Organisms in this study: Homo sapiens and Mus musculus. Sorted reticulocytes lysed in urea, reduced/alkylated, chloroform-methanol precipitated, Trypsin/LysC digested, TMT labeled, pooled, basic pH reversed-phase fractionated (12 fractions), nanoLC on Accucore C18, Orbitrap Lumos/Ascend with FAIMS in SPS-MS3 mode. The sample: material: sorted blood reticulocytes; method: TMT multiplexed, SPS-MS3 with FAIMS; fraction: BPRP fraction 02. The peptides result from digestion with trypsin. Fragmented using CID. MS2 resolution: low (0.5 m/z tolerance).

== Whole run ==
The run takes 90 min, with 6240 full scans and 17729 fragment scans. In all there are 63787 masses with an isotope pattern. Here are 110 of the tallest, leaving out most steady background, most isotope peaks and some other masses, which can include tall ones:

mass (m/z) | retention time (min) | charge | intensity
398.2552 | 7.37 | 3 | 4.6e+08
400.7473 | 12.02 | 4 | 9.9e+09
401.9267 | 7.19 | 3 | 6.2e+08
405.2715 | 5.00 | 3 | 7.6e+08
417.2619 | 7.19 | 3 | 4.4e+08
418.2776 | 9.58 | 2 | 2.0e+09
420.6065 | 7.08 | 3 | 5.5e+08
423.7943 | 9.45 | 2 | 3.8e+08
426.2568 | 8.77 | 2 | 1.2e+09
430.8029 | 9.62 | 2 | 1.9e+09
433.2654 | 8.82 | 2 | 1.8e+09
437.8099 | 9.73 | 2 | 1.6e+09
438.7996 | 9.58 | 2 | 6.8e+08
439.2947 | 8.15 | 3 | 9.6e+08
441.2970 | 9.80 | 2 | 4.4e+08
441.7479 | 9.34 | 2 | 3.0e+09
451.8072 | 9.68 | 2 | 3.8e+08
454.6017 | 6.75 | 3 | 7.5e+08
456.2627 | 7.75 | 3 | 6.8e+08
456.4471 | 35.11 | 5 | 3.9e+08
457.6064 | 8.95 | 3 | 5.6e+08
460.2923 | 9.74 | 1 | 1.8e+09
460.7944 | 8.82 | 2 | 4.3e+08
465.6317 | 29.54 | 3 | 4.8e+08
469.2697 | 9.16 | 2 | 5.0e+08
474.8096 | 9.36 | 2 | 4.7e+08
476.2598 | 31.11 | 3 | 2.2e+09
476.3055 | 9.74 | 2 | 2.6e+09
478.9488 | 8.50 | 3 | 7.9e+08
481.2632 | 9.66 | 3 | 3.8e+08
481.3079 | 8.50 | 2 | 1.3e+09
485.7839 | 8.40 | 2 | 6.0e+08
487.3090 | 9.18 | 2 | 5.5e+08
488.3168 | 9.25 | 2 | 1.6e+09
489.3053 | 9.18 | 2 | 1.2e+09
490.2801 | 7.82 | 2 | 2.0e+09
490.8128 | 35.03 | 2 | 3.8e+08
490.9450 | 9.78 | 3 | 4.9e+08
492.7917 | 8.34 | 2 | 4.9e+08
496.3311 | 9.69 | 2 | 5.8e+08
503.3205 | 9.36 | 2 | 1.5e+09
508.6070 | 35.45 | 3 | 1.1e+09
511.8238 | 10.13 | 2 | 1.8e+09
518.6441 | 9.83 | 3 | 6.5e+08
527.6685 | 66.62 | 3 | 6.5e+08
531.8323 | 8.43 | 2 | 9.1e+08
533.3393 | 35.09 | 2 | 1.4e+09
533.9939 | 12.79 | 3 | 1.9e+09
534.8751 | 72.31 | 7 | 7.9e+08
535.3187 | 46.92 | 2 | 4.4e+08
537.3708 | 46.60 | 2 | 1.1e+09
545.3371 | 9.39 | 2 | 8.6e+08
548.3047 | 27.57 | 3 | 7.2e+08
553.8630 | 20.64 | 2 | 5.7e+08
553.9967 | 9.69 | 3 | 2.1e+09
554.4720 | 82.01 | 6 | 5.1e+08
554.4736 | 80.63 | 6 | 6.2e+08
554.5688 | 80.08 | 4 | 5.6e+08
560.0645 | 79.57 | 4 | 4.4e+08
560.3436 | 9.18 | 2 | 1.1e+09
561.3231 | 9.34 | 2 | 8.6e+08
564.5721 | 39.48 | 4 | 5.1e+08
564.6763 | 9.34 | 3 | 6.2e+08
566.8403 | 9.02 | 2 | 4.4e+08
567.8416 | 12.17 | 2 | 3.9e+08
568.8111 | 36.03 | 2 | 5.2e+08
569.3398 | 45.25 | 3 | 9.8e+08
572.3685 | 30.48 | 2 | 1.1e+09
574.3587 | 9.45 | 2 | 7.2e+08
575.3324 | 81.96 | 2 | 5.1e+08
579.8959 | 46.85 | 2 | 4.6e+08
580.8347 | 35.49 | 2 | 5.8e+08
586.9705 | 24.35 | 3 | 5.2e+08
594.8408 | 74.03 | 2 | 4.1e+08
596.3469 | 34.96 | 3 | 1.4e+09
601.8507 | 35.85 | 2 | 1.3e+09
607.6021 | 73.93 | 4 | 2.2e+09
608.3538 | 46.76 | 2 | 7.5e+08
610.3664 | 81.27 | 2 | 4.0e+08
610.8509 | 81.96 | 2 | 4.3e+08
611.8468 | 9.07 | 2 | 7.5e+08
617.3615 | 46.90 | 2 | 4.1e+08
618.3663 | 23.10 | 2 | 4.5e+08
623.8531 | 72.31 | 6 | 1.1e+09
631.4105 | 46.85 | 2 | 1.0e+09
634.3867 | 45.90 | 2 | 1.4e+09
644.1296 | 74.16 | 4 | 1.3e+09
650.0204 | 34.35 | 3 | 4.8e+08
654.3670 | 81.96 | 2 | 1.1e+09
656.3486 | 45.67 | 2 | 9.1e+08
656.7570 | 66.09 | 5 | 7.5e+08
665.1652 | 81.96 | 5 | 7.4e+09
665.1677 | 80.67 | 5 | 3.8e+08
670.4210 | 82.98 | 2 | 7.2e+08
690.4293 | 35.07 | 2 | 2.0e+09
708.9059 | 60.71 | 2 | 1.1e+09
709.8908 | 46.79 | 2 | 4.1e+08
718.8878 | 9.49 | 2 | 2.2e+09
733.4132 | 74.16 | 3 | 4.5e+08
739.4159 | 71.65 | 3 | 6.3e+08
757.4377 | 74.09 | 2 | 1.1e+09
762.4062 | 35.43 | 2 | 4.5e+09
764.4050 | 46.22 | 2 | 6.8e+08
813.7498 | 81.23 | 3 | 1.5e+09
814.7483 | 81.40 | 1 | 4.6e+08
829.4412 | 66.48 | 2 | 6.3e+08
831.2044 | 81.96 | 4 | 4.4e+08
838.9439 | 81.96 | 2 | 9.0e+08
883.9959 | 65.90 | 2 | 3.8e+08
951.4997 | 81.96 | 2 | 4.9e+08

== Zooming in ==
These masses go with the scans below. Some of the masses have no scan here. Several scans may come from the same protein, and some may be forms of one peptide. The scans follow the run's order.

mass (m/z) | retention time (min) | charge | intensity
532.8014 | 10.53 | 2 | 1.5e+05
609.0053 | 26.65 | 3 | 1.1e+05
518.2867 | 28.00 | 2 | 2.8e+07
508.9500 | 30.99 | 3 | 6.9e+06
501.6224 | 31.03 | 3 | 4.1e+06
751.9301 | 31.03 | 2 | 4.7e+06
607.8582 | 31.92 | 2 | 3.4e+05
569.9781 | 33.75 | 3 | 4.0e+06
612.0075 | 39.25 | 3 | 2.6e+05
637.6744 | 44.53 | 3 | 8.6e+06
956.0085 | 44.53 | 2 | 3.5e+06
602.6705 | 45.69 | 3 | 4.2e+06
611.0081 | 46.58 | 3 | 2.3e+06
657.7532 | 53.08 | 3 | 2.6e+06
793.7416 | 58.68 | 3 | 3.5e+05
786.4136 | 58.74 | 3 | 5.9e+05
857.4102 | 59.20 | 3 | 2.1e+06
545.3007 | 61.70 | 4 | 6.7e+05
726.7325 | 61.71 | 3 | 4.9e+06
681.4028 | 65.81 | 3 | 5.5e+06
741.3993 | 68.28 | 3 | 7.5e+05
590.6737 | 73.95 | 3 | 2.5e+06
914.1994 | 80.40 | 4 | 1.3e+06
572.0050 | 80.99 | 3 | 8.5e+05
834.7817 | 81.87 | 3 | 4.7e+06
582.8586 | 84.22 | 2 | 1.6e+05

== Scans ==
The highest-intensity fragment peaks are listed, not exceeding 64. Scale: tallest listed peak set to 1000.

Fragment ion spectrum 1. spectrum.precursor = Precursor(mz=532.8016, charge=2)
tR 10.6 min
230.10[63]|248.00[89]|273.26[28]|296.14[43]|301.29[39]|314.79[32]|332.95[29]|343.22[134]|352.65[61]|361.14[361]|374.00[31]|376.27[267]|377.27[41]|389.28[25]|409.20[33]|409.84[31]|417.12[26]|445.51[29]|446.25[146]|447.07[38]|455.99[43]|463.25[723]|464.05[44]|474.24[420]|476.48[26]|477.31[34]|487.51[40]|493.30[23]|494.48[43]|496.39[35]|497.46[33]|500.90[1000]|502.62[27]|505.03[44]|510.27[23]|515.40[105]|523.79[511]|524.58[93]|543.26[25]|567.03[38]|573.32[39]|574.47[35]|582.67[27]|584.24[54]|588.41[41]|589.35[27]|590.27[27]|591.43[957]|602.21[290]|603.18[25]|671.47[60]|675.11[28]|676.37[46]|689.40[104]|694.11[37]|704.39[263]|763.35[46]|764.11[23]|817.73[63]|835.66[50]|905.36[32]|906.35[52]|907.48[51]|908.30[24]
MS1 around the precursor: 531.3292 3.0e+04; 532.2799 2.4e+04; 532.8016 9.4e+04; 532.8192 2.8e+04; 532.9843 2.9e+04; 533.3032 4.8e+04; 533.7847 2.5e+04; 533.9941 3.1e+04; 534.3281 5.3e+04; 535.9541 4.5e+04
Sequence: C(+57.02)SLLQSK(+229.16)
Confidence: confident
Labelled peaks:
m/z 230.10: b2-18
m/z 248.00: b2
m/z 343.22: b3-18
m/z 361.14: b3
m/z 376.27: y1
m/z 377.27: y1 M+1
m/z 446.25: y2-17 or a4
m/z 463.25: y2
m/z 464.05: y2 M+1
m/z 474.24: b4
m/z 523.79: prec-18^2
m/z 573.32: y3-18
m/z 584.24: b5-18
m/z 591.43: y3
m/z 602.21: b5
m/z 603.18: b5 M+1
m/z 689.40: b6
m/z 704.39: y4

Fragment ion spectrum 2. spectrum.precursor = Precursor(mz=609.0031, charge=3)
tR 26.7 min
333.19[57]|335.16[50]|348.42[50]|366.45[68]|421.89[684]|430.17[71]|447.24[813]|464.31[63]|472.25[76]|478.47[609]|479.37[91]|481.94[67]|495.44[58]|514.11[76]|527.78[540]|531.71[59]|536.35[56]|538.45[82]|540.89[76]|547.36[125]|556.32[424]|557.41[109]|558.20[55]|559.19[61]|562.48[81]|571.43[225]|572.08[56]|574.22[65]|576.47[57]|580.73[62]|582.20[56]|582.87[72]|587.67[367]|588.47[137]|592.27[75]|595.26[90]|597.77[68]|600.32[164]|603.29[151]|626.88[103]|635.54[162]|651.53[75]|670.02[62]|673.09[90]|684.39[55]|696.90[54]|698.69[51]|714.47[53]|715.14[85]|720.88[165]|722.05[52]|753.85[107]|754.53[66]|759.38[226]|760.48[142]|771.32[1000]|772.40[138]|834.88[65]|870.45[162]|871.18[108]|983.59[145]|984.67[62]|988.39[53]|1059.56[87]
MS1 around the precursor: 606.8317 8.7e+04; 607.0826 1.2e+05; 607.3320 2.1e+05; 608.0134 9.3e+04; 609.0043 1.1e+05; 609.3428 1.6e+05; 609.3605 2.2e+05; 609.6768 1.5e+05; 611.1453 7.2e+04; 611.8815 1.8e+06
Sequence: (+229.16)-M(+15.99)LSHQLVSQPGLNR
Confidence: fairly confident
Labelled peaks:
m/z 421.89: b5^2
m/z 472.25: b2-18
m/z 478.47: b6^2
m/z 527.78: b7^2
m/z 547.36: y10-18^2
m/z 556.32: y5
m/z 557.41: y5 M+1
m/z 562.48: b8-18^2
m/z 571.43: b8^2
m/z 603.29: prec-18^3
m/z 635.54: b9^2
m/z 684.39: y6
m/z 714.47: b4
m/z 771.32: y7
m/z 772.40: y7 M+1
m/z 870.45: y8
m/z 983.59: y9
m/z 984.67: y9 M+1

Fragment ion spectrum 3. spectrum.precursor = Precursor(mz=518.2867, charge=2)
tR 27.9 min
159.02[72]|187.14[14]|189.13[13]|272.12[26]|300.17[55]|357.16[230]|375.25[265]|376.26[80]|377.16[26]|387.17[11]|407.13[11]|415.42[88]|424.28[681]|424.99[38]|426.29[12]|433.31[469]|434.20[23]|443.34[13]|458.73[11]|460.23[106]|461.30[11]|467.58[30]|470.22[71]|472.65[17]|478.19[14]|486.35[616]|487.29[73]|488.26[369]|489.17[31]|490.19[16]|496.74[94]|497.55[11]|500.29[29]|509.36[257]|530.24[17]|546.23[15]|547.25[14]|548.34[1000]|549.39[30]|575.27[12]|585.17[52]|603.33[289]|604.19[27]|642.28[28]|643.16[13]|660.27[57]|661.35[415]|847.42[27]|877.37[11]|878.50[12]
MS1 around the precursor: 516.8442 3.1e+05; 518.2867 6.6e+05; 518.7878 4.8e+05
Sequence: TSWLDGK(+229.16)
Confidence: confident
Labelled peaks:
m/z 159.02: imm. W
m/z 357.16: b3-18
m/z 375.25: b3
m/z 376.26: y1
m/z 377.16: y1 M+1
m/z 415.42: y5-18^2 or y2-18
m/z 424.28: y5^2
m/z 433.31: y2
m/z 434.20: y2 M+1
m/z 460.23: a4
m/z 470.22: b4-18
m/z 488.26: b4
m/z 489.17: b4 M+1
m/z 509.36: prec-18^2
m/z 548.34: y3
m/z 549.39: y3 M+1
m/z 585.17: b5-18
m/z 603.33: b5
m/z 604.19: b5 M+1
m/z 642.28: b6-18
m/z 643.16: b6-18 M+1
m/z 660.27: b6
m/z 661.35: y4
m/z 847.42: y5

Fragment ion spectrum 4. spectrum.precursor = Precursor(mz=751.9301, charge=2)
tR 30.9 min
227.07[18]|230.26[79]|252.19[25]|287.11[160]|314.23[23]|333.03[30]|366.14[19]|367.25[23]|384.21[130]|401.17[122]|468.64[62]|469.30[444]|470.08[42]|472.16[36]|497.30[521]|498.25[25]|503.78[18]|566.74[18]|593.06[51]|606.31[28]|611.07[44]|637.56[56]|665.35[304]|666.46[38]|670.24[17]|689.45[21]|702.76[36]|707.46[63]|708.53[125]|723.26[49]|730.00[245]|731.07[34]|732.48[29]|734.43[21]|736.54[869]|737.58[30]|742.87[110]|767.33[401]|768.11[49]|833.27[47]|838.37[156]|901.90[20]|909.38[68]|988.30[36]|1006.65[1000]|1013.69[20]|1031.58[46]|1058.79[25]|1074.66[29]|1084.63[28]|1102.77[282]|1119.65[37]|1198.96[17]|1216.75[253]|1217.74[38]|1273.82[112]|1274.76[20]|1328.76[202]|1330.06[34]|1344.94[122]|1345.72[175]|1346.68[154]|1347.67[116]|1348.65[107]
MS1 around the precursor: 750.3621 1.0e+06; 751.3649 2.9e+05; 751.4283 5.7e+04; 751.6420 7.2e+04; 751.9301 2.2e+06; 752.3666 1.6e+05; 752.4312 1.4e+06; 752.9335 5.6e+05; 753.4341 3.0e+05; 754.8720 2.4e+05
Sequence: (+229.16)-GPLPAAPPTAPER
Confidence: confident
Labelled peaks:
m/z 287.11: b1
m/z 366.14: b2-18
m/z 384.21: b2
m/z 401.17: y3
m/z 469.30: a3
m/z 472.16: y4
m/z 497.30: b3
m/z 498.25: b3 M+1
m/z 665.35: b5
m/z 666.46: b5 M+1
m/z 708.53: a6
m/z 736.54: b6
m/z 737.58: b6 M+1
m/z 742.87: prec-18^2
m/z 767.33: y7
m/z 838.37: y8
m/z 909.38: y9
m/z 1006.65: y10
m/z 1031.58: b9
m/z 1074.66: a10
m/z 1084.63: b10-18
m/z 1102.77: b10
m/z 1119.65: y11
m/z 1216.75: y12
m/z 1217.74: y12 M+1
m/z 1328.76: b12

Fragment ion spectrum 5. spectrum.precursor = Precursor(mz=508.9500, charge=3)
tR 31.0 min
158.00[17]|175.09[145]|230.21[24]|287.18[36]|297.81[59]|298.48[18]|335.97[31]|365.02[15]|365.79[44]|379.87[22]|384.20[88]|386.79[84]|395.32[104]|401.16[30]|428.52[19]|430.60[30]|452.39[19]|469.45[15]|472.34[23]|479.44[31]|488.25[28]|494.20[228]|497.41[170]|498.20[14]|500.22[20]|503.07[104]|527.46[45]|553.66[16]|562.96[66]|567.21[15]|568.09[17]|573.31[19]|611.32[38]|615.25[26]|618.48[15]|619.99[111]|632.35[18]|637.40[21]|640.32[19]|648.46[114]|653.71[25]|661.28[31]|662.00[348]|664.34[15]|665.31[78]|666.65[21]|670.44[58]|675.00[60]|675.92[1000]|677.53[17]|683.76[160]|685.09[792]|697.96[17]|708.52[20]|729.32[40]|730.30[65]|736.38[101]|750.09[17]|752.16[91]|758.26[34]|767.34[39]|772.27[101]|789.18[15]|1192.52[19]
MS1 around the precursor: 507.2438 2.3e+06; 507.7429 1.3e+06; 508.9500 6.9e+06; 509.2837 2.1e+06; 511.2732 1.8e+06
Sequence: not identified

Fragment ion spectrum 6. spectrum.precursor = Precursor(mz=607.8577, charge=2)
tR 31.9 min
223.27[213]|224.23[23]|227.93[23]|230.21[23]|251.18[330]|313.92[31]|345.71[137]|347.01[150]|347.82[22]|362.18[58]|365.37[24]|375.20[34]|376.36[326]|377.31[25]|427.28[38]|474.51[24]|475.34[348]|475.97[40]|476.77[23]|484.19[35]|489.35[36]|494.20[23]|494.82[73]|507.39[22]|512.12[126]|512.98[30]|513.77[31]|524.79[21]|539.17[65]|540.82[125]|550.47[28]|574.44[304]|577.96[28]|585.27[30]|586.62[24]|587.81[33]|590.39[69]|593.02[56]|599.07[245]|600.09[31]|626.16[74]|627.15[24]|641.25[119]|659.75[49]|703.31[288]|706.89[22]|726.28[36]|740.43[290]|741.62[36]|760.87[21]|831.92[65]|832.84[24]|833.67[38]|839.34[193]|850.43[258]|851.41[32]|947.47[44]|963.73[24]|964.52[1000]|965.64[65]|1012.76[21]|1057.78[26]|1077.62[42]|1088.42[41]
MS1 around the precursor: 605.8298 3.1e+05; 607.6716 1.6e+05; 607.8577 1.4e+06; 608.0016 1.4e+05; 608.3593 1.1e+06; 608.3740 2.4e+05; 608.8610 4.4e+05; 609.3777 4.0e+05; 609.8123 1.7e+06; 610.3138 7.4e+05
Sequence: HINFEVVK(+229.16)
Confidence: confident
Labelled peaks:
m/z 223.27: a2
m/z 251.18: b2
m/z 347.01: b3-18
m/z 376.36: y1
m/z 377.31: y1 M+1
m/z 475.34: y2
m/z 494.20: b4-18
m/z 512.12: b4
m/z 512.98: b4 M+1
m/z 574.44: y3
m/z 599.07: prec-18^2
m/z 641.25: b5
m/z 703.31: y4
m/z 740.43: b6
m/z 741.62: b6 M+1
m/z 839.34: b7
m/z 850.43: y5
m/z 851.41: y5 M+1
m/z 947.47: y6-17
m/z 964.52: y6
m/z 965.64: y6 M+1
m/z 1077.62: y7

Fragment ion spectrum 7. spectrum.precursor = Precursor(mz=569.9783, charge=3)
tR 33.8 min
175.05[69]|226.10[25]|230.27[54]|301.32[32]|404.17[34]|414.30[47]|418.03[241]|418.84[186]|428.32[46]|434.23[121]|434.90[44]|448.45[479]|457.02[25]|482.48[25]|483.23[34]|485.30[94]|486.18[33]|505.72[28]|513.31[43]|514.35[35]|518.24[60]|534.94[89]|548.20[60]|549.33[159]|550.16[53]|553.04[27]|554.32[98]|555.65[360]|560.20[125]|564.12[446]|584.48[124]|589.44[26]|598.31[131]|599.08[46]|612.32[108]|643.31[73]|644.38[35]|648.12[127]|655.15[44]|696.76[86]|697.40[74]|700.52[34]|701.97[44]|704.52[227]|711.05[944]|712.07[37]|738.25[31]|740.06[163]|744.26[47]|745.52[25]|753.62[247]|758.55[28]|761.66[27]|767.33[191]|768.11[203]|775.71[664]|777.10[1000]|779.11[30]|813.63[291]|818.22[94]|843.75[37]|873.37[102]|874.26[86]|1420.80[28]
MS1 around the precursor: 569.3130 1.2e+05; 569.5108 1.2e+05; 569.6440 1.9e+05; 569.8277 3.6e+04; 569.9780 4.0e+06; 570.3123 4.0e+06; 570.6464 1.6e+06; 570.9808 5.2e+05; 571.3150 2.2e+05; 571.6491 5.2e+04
Sequence: (+229.16)-AIASATEGGSVPQIR with a sodium ion in place of a proton (+21.982 Da); the site is not settled
Confidence: fairly confident
Labelled peaks:
m/z 175.05: y1
m/z 301.32: b1
m/z 414.30: b2
m/z 448.45: b7^2
m/z 485.30: b3
m/z 486.18: b3 M+1
m/z 513.31: y4
m/z 554.32: b4-18
m/z 560.20: y11-18^2 or y11-17^2
m/z 564.12: prec-18^3
m/z 589.44: b11-18^2
m/z 598.31: b11^2
m/z 612.32: y5 or y12^2
m/z 643.31: b5
m/z 644.38: b5 M+1
m/z 648.12: y13^2
m/z 701.97: b13-18^2
m/z 704.52: y14^2
m/z 711.05: b13^2
m/z 744.26: b6
m/z 758.55: b14-18^2
m/z 767.33: b14^2
m/z 813.63: y8
m/z 1420.80: b13

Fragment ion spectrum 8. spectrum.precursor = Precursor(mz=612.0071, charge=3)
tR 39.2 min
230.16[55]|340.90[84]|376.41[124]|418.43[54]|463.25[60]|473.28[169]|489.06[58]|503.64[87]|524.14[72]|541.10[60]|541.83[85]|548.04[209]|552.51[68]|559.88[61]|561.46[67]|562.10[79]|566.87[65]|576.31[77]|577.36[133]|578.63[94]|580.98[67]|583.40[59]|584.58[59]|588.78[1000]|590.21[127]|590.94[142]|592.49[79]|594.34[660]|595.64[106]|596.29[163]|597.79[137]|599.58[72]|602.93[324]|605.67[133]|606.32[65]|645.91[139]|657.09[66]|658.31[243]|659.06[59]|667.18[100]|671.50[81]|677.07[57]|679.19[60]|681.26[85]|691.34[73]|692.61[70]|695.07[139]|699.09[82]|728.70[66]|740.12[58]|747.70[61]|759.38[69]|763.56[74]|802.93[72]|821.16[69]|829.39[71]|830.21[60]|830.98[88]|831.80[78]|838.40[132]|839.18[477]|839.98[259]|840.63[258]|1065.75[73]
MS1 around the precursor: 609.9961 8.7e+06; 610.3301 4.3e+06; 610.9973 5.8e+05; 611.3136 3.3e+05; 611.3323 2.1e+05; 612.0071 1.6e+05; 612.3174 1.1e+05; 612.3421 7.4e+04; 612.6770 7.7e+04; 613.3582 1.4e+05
Sequence: (+229.16)-SEALAGAPLDNAPK(+229.16) + a sodium ion in place of a proton (+21.982 Da) (site open)
Confidence: fairly confident
Labelled peaks:
m/z 376.41: y1
m/z 473.28: y2
m/z 503.64: y7^2
m/z 588.78: b10^2
m/z 602.93: y10^2
m/z 645.91: b11^2
m/z 658.31: y4
m/z 681.26: b12^2
m/z 695.07: y12^2
m/z 759.38: y13^2
m/z 829.39: b7

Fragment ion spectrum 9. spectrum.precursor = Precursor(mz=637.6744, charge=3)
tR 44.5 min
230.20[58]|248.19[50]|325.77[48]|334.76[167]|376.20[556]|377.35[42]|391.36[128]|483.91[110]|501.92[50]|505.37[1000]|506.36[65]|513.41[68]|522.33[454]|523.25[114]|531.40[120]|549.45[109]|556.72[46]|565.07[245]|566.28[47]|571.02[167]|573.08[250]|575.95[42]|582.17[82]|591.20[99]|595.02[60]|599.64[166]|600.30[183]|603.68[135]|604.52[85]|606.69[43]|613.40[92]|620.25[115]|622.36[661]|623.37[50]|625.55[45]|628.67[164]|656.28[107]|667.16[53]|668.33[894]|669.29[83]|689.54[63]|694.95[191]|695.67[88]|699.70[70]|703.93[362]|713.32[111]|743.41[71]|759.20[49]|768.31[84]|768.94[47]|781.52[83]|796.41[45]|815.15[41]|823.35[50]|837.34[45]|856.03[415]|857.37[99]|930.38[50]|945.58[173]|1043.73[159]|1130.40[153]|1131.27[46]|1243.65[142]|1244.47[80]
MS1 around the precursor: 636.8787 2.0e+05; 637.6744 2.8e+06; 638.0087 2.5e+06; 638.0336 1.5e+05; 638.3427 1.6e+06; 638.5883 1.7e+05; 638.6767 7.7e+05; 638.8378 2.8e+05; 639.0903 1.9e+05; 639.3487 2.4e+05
Sequence: TVPQSSLTMGQLYEK(+229.16)
Confidence: confident
Labelled peaks:
m/z 334.76: y3^2
m/z 376.20: y1
m/z 377.35: y1 M+1
m/z 391.36: y4^2
m/z 483.91: y6^2
m/z 501.92: b10^2
m/z 505.37: y2
m/z 506.36: y2 M+1
m/z 549.45: y7^2
m/z 556.72: b11-18^2
m/z 582.17: b6-18
m/z 599.64: y8^2
m/z 600.30: b6
m/z 613.40: b12-18^2
m/z 622.36: b12^2
m/z 656.28: y9^2
m/z 668.33: y3
m/z 669.29: y3 M+1
m/z 694.95: b13-18^2
m/z 703.93: b13^2
m/z 713.32: b7
m/z 743.41: y11^2
m/z 768.31: b14^2
m/z 781.52: y4
m/z 796.41: b8-18
m/z 856.03: y13^2
m/z 945.58: b9
m/z 1130.40: b11
m/z 1131.27: b11 M+1
m/z 1243.65: b12
m/z 1244.47: b12 M+1

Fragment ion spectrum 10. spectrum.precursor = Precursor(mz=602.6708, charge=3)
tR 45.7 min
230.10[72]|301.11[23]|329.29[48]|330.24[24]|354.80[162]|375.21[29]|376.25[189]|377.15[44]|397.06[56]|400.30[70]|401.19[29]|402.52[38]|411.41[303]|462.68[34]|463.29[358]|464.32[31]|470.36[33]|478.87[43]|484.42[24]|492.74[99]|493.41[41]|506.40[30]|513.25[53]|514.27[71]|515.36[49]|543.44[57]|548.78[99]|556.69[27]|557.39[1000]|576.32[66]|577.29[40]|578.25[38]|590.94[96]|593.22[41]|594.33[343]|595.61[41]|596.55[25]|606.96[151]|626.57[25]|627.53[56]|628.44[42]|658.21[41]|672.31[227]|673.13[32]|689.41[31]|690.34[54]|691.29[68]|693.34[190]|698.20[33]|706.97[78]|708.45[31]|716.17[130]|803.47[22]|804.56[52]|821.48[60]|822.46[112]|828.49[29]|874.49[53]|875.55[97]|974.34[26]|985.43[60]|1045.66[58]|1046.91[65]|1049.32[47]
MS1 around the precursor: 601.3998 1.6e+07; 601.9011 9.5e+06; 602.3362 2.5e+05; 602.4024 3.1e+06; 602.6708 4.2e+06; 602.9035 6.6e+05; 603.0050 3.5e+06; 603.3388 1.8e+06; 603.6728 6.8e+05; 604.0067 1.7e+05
Sequence: (+229.16)-LNHNLYEVMSK(+229.16)
Confidence: confident
Labelled peaks:
m/z 354.80: b4^2
m/z 376.25: y1
m/z 377.15: y1 M+1
m/z 411.41: b5^2
m/z 463.29: y2
m/z 464.32: y2 M+1
m/z 492.74: b6^2
m/z 548.78: b7-17^2 or b7-18^2
m/z 557.39: b7^2
m/z 594.33: y3 or b3
m/z 606.96: y8^2 or b8^2
m/z 672.31: b9^2
m/z 690.34: b4-18
m/z 693.34: y4
m/z 708.45: b4
m/z 716.17: b10^2
m/z 803.47: b5-18
m/z 821.48: b5
m/z 822.46: y5
m/z 985.43: y6

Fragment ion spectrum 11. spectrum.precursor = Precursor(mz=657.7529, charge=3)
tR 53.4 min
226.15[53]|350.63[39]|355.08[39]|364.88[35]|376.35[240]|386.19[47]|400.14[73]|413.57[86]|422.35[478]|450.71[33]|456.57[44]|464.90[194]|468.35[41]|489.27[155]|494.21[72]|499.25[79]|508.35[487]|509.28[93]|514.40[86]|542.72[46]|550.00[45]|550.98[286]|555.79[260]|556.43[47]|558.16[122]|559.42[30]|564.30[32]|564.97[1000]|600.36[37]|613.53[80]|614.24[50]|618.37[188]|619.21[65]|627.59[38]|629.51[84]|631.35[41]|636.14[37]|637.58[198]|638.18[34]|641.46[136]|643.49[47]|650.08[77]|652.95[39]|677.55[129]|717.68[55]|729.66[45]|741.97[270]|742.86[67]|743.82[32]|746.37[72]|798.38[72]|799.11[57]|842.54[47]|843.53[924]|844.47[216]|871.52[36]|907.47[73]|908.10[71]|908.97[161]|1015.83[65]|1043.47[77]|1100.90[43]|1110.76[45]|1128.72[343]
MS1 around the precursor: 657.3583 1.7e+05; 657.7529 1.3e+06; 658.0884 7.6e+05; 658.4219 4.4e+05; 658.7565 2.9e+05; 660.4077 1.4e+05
Sequence: (+229.16)-K(+229.16)LVESLPQEIK(+229.16)
Confidence: confident
Labelled peaks:
m/z 376.35: y1
m/z 413.57: y5-18^2 or y5-17^2
m/z 422.35: y5^2
m/z 464.90: b4^2
m/z 489.27: y2
m/z 508.35: b5^2
m/z 555.79: b6-18^2
m/z 559.42: a1
m/z 564.97: b6^2
m/z 600.36: y3-18
m/z 613.53: b7^2
m/z 618.37: y3
m/z 619.21: y3 M+1
m/z 677.55: b8^2
m/z 741.97: b9^2
m/z 746.37: y4
m/z 843.53: y5
m/z 844.47: y5 M+1
m/z 1015.83: b5
m/z 1043.47: y7
m/z 1110.76: b6-18
m/z 1128.72: b6

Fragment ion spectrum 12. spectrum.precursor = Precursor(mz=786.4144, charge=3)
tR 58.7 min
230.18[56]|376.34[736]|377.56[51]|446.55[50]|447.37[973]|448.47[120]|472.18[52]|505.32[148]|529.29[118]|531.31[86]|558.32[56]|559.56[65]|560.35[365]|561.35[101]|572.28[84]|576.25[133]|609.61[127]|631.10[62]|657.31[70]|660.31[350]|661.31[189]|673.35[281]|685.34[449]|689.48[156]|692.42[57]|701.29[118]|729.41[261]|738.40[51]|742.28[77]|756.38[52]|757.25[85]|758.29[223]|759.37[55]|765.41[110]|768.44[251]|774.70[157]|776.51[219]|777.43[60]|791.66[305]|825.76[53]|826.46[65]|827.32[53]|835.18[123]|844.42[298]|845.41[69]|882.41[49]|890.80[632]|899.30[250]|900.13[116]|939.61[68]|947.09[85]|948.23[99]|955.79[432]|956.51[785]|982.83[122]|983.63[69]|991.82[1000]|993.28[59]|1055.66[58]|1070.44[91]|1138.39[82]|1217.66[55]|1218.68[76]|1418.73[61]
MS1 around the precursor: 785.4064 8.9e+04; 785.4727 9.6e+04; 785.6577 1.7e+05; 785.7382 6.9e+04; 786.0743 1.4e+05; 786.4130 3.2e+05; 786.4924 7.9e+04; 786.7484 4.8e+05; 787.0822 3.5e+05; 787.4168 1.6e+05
Sequence: (+229.16)-LSTEPSPEFSNYSEIAK(+229.16)
Confidence: confident
Labelled peaks:
m/z 376.34: y1
m/z 447.37: y2
m/z 448.47: y2 M+1
m/z 531.31: b3
m/z 560.35: y3
m/z 561.35: y3 M+1
m/z 609.61: b9^2
m/z 660.31: b4
m/z 661.31: b4 M+1
m/z 689.48: y4
m/z 729.41: a5
m/z 757.25: y11^2
m/z 776.51: y5
m/z 777.43: y5 M+1
m/z 791.66: b12^2
m/z 835.18: b13^2
m/z 844.42: b6
m/z 845.41: b6 M+1
m/z 899.30: b14^2
m/z 939.61: y6
m/z 947.09: b15-18^2
m/z 955.79: b15^2 or y15-18^2
m/z 991.82: b16^2
m/z 1217.66: b9
m/z 1418.73: b11

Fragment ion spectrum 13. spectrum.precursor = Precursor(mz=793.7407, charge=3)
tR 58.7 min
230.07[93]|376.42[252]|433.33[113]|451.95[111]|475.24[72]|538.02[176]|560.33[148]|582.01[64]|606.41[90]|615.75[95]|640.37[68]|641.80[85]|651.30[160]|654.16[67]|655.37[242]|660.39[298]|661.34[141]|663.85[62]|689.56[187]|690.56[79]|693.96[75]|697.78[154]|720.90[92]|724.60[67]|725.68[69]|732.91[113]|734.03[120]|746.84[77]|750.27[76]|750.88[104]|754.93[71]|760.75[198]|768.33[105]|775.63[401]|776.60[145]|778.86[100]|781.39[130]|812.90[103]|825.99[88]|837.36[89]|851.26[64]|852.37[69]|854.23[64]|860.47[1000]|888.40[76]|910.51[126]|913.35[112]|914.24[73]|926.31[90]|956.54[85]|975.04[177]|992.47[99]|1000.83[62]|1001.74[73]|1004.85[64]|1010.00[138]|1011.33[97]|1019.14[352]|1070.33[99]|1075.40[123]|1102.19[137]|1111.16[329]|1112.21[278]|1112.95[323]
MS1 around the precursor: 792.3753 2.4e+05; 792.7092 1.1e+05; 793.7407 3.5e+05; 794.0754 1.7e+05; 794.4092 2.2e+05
Sequence: no peptide assigned

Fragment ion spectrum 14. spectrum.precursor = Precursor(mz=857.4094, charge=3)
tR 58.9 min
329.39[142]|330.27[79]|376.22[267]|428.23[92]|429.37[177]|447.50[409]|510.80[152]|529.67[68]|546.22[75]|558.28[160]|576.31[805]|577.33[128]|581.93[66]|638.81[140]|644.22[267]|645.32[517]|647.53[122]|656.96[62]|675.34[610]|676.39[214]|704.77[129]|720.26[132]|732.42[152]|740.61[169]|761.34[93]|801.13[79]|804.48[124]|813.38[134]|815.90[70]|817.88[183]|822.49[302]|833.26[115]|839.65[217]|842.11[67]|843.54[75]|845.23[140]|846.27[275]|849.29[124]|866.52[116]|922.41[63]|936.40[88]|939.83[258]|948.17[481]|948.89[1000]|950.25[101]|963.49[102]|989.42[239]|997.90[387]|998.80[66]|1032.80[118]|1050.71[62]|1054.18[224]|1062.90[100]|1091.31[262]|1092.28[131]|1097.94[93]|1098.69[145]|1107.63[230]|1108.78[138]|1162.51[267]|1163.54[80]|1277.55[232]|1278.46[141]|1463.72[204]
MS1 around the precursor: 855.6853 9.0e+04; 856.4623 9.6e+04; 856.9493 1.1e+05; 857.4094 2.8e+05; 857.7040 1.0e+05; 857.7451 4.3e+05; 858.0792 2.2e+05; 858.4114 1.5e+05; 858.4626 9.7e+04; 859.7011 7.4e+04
Sequence: (+229.16)-C(+57.02)C(+57.02)GLENGAADWGNNFVEAK(+229.16)
Confidence: confident
Labelled peaks:
m/z 376.22: y1
m/z 429.37: y2-18
m/z 447.50: y2
m/z 546.22: b8^2
m/z 558.28: y3-18
m/z 576.31: y3
m/z 577.33: y3 M+1
m/z 581.93: b9^2
m/z 647.53: y9^2
m/z 675.34: y4
m/z 676.39: y4 M+1
m/z 704.77: y10^2
m/z 720.26: b4
m/z 732.42: b11^2
m/z 740.61: y11^2
m/z 804.48: y13^2 or y5-18
m/z 817.88: b13^2
m/z 822.49: y5
m/z 849.29: b5
m/z 936.40: y6
m/z 948.89: b15^2
m/z 963.49: b6
m/z 997.90: b16^2
m/z 1050.71: y7
m/z 1097.94: b18^2
m/z 1107.63: y8
m/z 1108.78: y8 M+1
m/z 1162.51: b9
m/z 1163.54: b9 M+1
m/z 1277.55: b10
m/z 1278.46: b10 M+1
m/z 1463.72: b11

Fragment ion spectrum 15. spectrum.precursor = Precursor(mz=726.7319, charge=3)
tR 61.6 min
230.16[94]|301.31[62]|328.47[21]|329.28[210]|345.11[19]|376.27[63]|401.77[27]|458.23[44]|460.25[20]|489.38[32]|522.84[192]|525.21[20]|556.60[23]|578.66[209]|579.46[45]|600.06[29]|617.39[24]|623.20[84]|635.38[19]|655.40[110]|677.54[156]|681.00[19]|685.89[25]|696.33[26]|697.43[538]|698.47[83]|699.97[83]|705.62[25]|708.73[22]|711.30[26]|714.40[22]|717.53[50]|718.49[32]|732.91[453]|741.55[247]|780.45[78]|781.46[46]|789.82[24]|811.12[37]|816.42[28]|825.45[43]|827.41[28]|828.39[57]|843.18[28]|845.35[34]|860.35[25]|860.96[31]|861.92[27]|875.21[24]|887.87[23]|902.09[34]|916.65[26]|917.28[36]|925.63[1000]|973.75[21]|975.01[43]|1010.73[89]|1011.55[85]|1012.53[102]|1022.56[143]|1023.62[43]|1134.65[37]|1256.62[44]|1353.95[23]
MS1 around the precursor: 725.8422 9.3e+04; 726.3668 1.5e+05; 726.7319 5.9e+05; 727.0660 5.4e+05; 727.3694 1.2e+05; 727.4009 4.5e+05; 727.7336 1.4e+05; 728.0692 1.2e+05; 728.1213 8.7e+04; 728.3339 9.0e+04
Sequence: (+229.16)-VPVGDQPPDIEYQIK(+229.16) with a sodium ion in place of a proton (+21.982 Da); the site is not settled
Confidence: fairly confident
Labelled peaks:
m/z 301.31: a1
m/z 329.28: b1
m/z 376.27: y1
m/z 489.38: y2
m/z 522.84: y6^2
m/z 525.21: b3
m/z 617.39: y3
m/z 677.54: y9^2
m/z 697.43: b5
m/z 698.47: b5 M+1
m/z 699.97: b11^2
m/z 741.55: y10^2
m/z 780.45: y4
m/z 825.45: b6
m/z 827.41: y12^2
m/z 845.35: b13^2
m/z 902.09: b14^2
m/z 925.63: y14^2
m/z 1134.65: b9
m/z 1256.62: y8

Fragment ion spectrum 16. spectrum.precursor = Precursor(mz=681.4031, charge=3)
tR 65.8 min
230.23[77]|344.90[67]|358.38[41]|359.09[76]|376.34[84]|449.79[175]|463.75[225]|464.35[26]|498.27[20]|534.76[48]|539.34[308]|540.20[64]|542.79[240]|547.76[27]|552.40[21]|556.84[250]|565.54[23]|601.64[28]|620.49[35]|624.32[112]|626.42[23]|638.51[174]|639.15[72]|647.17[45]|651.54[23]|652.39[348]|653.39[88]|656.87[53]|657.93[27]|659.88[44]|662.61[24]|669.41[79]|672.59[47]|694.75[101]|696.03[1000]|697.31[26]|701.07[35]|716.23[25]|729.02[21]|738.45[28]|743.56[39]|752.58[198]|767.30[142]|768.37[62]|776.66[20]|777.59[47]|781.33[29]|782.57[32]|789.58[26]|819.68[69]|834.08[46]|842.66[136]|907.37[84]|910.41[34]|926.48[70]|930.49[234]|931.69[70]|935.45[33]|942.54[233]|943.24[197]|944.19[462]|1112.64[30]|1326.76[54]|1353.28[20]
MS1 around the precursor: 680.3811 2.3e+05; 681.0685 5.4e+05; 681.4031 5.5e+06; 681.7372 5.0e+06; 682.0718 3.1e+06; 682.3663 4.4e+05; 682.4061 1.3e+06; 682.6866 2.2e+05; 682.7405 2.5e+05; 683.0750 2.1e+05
Sequence: (+229.16)-EK(+229.16)PLWYDIYK(+229.16)
Confidence: confident
Labelled peaks:
m/z 376.34: y1
m/z 463.75: b4^2
m/z 539.34: y2
m/z 540.20: y2 M+1
m/z 556.84: b5^2
m/z 638.51: b6^2
m/z 652.39: y3
m/z 653.39: y3 M+1
m/z 696.03: b7^2
m/z 752.58: b8^2
m/z 767.30: y4
m/z 768.37: y4 M+1
m/z 842.66: y9^2
m/z 926.48: b4
m/z 930.49: y5
m/z 931.69: y5 M+1
m/z 1112.64: b5
m/z 1326.76: y8

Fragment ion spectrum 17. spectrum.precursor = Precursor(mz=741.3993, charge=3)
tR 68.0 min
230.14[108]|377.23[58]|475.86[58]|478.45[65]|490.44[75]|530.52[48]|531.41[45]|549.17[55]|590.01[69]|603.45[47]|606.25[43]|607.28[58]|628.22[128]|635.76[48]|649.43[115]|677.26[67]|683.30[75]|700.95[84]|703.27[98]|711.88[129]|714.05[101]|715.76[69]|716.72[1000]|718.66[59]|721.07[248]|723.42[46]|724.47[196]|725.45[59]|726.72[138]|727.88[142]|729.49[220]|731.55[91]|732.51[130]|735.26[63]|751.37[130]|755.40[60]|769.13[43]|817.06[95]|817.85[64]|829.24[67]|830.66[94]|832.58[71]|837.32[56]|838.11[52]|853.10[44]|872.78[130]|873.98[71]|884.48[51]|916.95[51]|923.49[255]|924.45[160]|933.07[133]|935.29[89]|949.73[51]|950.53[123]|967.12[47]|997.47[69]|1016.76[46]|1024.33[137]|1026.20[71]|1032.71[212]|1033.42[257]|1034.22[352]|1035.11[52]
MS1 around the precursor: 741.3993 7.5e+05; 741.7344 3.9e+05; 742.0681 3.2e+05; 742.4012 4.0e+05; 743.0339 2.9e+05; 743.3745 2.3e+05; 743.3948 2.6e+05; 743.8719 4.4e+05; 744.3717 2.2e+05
Sequence: none found

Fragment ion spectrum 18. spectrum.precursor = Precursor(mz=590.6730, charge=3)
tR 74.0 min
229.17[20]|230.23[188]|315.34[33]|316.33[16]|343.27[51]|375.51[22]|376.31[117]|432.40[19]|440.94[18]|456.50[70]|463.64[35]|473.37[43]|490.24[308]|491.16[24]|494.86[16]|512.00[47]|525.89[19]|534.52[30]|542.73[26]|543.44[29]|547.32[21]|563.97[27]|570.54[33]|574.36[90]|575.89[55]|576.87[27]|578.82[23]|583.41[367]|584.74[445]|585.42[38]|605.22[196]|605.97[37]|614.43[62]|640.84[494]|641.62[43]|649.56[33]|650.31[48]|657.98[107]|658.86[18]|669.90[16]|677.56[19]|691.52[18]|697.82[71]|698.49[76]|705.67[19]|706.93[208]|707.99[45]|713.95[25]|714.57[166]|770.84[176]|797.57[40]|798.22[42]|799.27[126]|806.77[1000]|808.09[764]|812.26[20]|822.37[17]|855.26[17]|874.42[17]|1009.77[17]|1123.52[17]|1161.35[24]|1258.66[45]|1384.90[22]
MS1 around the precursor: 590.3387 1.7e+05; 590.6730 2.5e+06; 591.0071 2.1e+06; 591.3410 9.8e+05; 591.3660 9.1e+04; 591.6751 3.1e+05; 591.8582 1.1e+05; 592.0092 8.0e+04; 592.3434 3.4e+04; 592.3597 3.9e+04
Sequence: (+229.16)-LISLTSALDDNK(+229.16) + a sodium ion in place of a proton (+21.982 Da) (site open)
Confidence: fairly confident
Labelled peaks:
m/z 315.34: a1
m/z 343.27: b1
m/z 376.31: y1
m/z 456.50: b2
m/z 463.64: y6^2
m/z 473.37: y2-17
m/z 490.24: y2
m/z 491.16: y2 M+1
m/z 543.44: b3
m/z 574.36: b9-18^2
m/z 583.41: b9^2
m/z 584.74: prec-18^3
m/z 605.22: y3
m/z 614.43: y9^2
m/z 640.84: b10^2
m/z 657.98: y10^2
m/z 697.82: b11^2
m/z 714.57: y11^2

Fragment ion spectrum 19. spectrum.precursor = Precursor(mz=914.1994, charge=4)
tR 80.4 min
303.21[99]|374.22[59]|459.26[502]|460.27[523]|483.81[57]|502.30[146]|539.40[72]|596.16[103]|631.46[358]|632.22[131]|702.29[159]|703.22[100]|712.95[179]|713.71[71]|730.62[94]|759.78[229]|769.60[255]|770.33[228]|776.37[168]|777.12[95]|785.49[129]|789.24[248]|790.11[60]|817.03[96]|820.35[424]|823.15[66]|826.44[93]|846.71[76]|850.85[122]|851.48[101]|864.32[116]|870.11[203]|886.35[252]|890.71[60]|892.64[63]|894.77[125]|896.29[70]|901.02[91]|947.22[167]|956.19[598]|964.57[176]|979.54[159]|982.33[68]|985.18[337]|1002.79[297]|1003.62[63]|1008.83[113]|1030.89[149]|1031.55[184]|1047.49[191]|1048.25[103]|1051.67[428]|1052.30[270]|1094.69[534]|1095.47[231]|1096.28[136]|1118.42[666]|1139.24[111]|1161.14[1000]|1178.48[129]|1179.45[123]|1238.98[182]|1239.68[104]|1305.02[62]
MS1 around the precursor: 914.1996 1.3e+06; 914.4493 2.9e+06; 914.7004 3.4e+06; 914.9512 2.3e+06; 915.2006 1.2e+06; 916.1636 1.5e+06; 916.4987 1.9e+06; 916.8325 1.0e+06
Sequence: (+229.16)-AFIHHELLAYLYSSADQSSLMEESAEQAQR
Confidence: confident
Labelled peaks:
m/z 303.21: y2
m/z 374.22: y3
m/z 502.30: y4
m/z 539.40: b7^2
m/z 596.16: b8^2
m/z 631.46: y5
m/z 702.29: y6
m/z 712.95: b10^2
m/z 730.62: b17^3
m/z 769.60: b11^2
m/z 789.24: y7
m/z 790.11: y7 M+1
m/z 826.44: b20^3
m/z 870.11: b21^3
m/z 890.71: y16^2
m/z 894.77: b13^2
m/z 956.19: b23^3
m/z 964.57: b6
m/z 985.18: b24^3
m/z 1008.83: b25^3
m/z 1047.49: y9
m/z 1051.67: b26^3
m/z 1094.69: b27^3 or b17^2
m/z 1178.48: y10
m/z 1238.98: b20^2

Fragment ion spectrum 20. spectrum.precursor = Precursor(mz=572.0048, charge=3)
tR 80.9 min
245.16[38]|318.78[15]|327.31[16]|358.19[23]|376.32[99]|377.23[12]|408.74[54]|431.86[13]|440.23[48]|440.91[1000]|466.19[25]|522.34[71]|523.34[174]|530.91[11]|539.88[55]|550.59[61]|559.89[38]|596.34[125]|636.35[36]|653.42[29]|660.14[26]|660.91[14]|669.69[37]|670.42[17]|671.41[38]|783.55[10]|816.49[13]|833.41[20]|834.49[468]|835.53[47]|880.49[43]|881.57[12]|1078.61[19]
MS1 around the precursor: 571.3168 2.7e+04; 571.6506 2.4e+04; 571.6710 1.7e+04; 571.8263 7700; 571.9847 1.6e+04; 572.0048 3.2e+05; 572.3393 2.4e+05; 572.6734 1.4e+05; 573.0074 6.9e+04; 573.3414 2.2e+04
Sequence: (+229.16)-LNITYPM(+15.99)LFK(+229.16)
Confidence: confident
Labelled peaks:
m/z 358.19: y1-18
m/z 376.32: y1
m/z 377.23: y1 M+1
m/z 408.74: b5-18^2
m/z 440.23: b2-17
m/z 440.91: y5^2
m/z 466.19: b6^2
m/z 522.34: y6^2
m/z 523.34: y2
m/z 539.88: b7^2
m/z 596.34: b8^2
m/z 636.35: y3
m/z 653.42: b4-18
m/z 671.41: b4
m/z 834.49: b5
m/z 835.53: b5 M+1
m/z 880.49: y5
m/z 881.57: y5 M+1
m/z 1078.61: b7

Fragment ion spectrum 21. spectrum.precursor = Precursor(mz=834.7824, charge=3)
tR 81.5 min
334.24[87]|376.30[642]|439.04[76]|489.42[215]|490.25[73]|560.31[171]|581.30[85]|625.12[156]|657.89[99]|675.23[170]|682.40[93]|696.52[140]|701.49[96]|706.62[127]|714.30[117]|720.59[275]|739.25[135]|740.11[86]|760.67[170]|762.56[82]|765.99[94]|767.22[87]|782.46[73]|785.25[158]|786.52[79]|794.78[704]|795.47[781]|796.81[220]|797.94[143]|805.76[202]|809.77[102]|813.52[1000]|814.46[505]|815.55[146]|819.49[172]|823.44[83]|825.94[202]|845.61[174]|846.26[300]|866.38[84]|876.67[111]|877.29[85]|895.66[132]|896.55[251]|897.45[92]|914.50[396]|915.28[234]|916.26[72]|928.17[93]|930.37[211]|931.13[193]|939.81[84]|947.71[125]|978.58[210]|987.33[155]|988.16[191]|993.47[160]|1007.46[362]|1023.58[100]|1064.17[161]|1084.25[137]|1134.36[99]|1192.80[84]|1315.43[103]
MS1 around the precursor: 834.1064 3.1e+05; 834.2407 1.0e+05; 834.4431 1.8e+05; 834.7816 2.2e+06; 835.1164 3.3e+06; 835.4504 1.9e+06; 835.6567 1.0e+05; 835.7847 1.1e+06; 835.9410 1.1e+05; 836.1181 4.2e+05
Sequence: ESSLILAVTPANMDLANSDALK(+229.16)
Confidence: confident
Labelled peaks:
m/z 376.30: y1
m/z 439.04: y6^2
m/z 489.42: y2
m/z 490.25: y2 M+1
m/z 560.31: y3
m/z 762.56: y5
m/z 794.78: y13^2
m/z 813.52: b8
m/z 814.46: b8 M+1
m/z 845.61: y14^2
m/z 896.55: b9-18
m/z 897.45: b9-18 M+1
m/z 914.50: b9 or b18^2
m/z 987.33: y17^2
m/z 1007.46: b20^2
m/z 1064.17: b21^2

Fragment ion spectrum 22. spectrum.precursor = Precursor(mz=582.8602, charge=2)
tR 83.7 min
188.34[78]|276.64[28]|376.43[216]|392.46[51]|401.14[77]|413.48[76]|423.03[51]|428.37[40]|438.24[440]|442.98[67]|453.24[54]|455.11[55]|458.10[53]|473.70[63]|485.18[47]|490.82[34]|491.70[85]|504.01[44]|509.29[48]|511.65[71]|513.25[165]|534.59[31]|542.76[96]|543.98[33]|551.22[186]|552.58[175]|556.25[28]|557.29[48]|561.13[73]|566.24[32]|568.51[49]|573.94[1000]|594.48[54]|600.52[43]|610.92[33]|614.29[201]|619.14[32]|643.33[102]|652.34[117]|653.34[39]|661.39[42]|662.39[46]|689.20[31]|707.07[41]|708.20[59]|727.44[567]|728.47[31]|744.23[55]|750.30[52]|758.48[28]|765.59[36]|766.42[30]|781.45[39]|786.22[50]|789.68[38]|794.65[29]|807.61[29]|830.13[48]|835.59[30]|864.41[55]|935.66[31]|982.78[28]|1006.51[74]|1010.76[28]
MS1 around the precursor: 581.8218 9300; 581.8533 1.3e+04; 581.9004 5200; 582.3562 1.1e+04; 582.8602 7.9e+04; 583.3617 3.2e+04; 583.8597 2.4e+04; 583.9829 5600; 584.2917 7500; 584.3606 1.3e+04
Sequence: unknown

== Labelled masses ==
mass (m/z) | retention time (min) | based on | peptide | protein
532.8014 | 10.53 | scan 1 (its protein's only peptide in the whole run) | C(+57.02)SLLQSK(+229.16) | Svil (rests on one peptide)
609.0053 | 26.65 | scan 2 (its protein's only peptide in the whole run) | (+229.16)-M(+15.99)LSHQLVSQPGLNR | Map4k1 (rests on one peptide)
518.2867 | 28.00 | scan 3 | TSWLDGK(+229.16) | Ppib
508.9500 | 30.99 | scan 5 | unknown | -
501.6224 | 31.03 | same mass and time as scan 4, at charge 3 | (+229.16)-GPLPAAPPTAPER | Rtn4
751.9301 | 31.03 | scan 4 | (+229.16)-GPLPAAPPTAPER | Rtn4
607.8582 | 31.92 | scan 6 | HINFEVVK(+229.16) | Pelo
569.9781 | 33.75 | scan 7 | (+229.16)-AIASATEGGSVPQIR plus a sodium ion in place of a proton (+21.982 Da), site not determined | Aifm1
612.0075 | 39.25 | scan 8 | (+229.16)-SEALAGAPLDNAPK(+229.16), carrying a sodium ion in place of a proton (+21.982 Da) at an undetermined site | Mrpl12
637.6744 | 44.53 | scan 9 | TVPQSSLTMGQLYEK(+229.16) | Gabarapl2
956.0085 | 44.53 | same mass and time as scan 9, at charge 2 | TVPQSSLTMGQLYEK(+229.16) | Gabarapl2
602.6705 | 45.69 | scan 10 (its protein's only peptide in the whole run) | (+229.16)-LNHNLYEVMSK(+229.16) | Bin2 (rests on one peptide)
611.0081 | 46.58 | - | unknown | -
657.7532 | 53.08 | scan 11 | (+229.16)-K(+229.16)LVESLPQEIK(+229.16) | Mrpl12
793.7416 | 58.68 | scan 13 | unknown | -
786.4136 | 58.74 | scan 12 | (+229.16)-LSTEPSPEFSNYSEIAK(+229.16) | Rtn4
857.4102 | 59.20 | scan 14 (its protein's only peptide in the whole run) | (+229.16)-C(+57.02)C(+57.02)GLENGAADWGNNFVEAK(+229.16) | Tspan8 (rests on one peptide)
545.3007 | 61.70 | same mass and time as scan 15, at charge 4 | (+229.16)-VPVGDQPPDIEYQIK(+229.16) plus a sodium ion in place of a proton (+21.982 Da), site not determined | Dnm2
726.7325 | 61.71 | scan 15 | (+229.16)-VPVGDQPPDIEYQIK(+229.16), carrying a sodium ion in place of a proton (+21.982 Da) at an undetermined site | Dnm2
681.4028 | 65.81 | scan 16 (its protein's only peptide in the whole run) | (+229.16)-EK(+229.16)PLWYDIYK(+229.16) | Mrps23 (rests on one peptide)
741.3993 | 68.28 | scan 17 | unknown | -
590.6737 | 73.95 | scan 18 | (+229.16)-LISLTSALDDNK(+229.16) with a sodium ion in place of a proton (+21.982 Da) (unlocalised) | Letm1
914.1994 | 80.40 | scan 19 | (+229.16)-AFIHHELLAYLYSSADQSSLMEESAEQAQR | Dnm2
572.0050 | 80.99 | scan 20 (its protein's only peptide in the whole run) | (+229.16)-LNITYPM(+15.99)LFK(+229.16) | Ufd1 (rests on one peptide)
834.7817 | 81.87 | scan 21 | ESSLILAVTPANMDLANSDALK(+229.16) | Dnm2
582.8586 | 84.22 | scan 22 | unknown | -

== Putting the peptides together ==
- Scans 4 and 12: 2 peptides of Reticulon-4 (Rtn4, Q99P72). These scans cover residues 90-102 and 685-701 of its 1162 residues.
- Scans 8 and 11: 2 peptides of Large ribosomal subunit protein bL12m (Mrpl12, Q9DB15). These scans cover residues 46-59 and 166-176 of its 201 residues.
- Scans 15, 19 and 21: 3 peptides of Dynamin-2 (Dnm2, P39054). These scans cover residues 143-157, 167-188 and 689-718 of its 870 residues.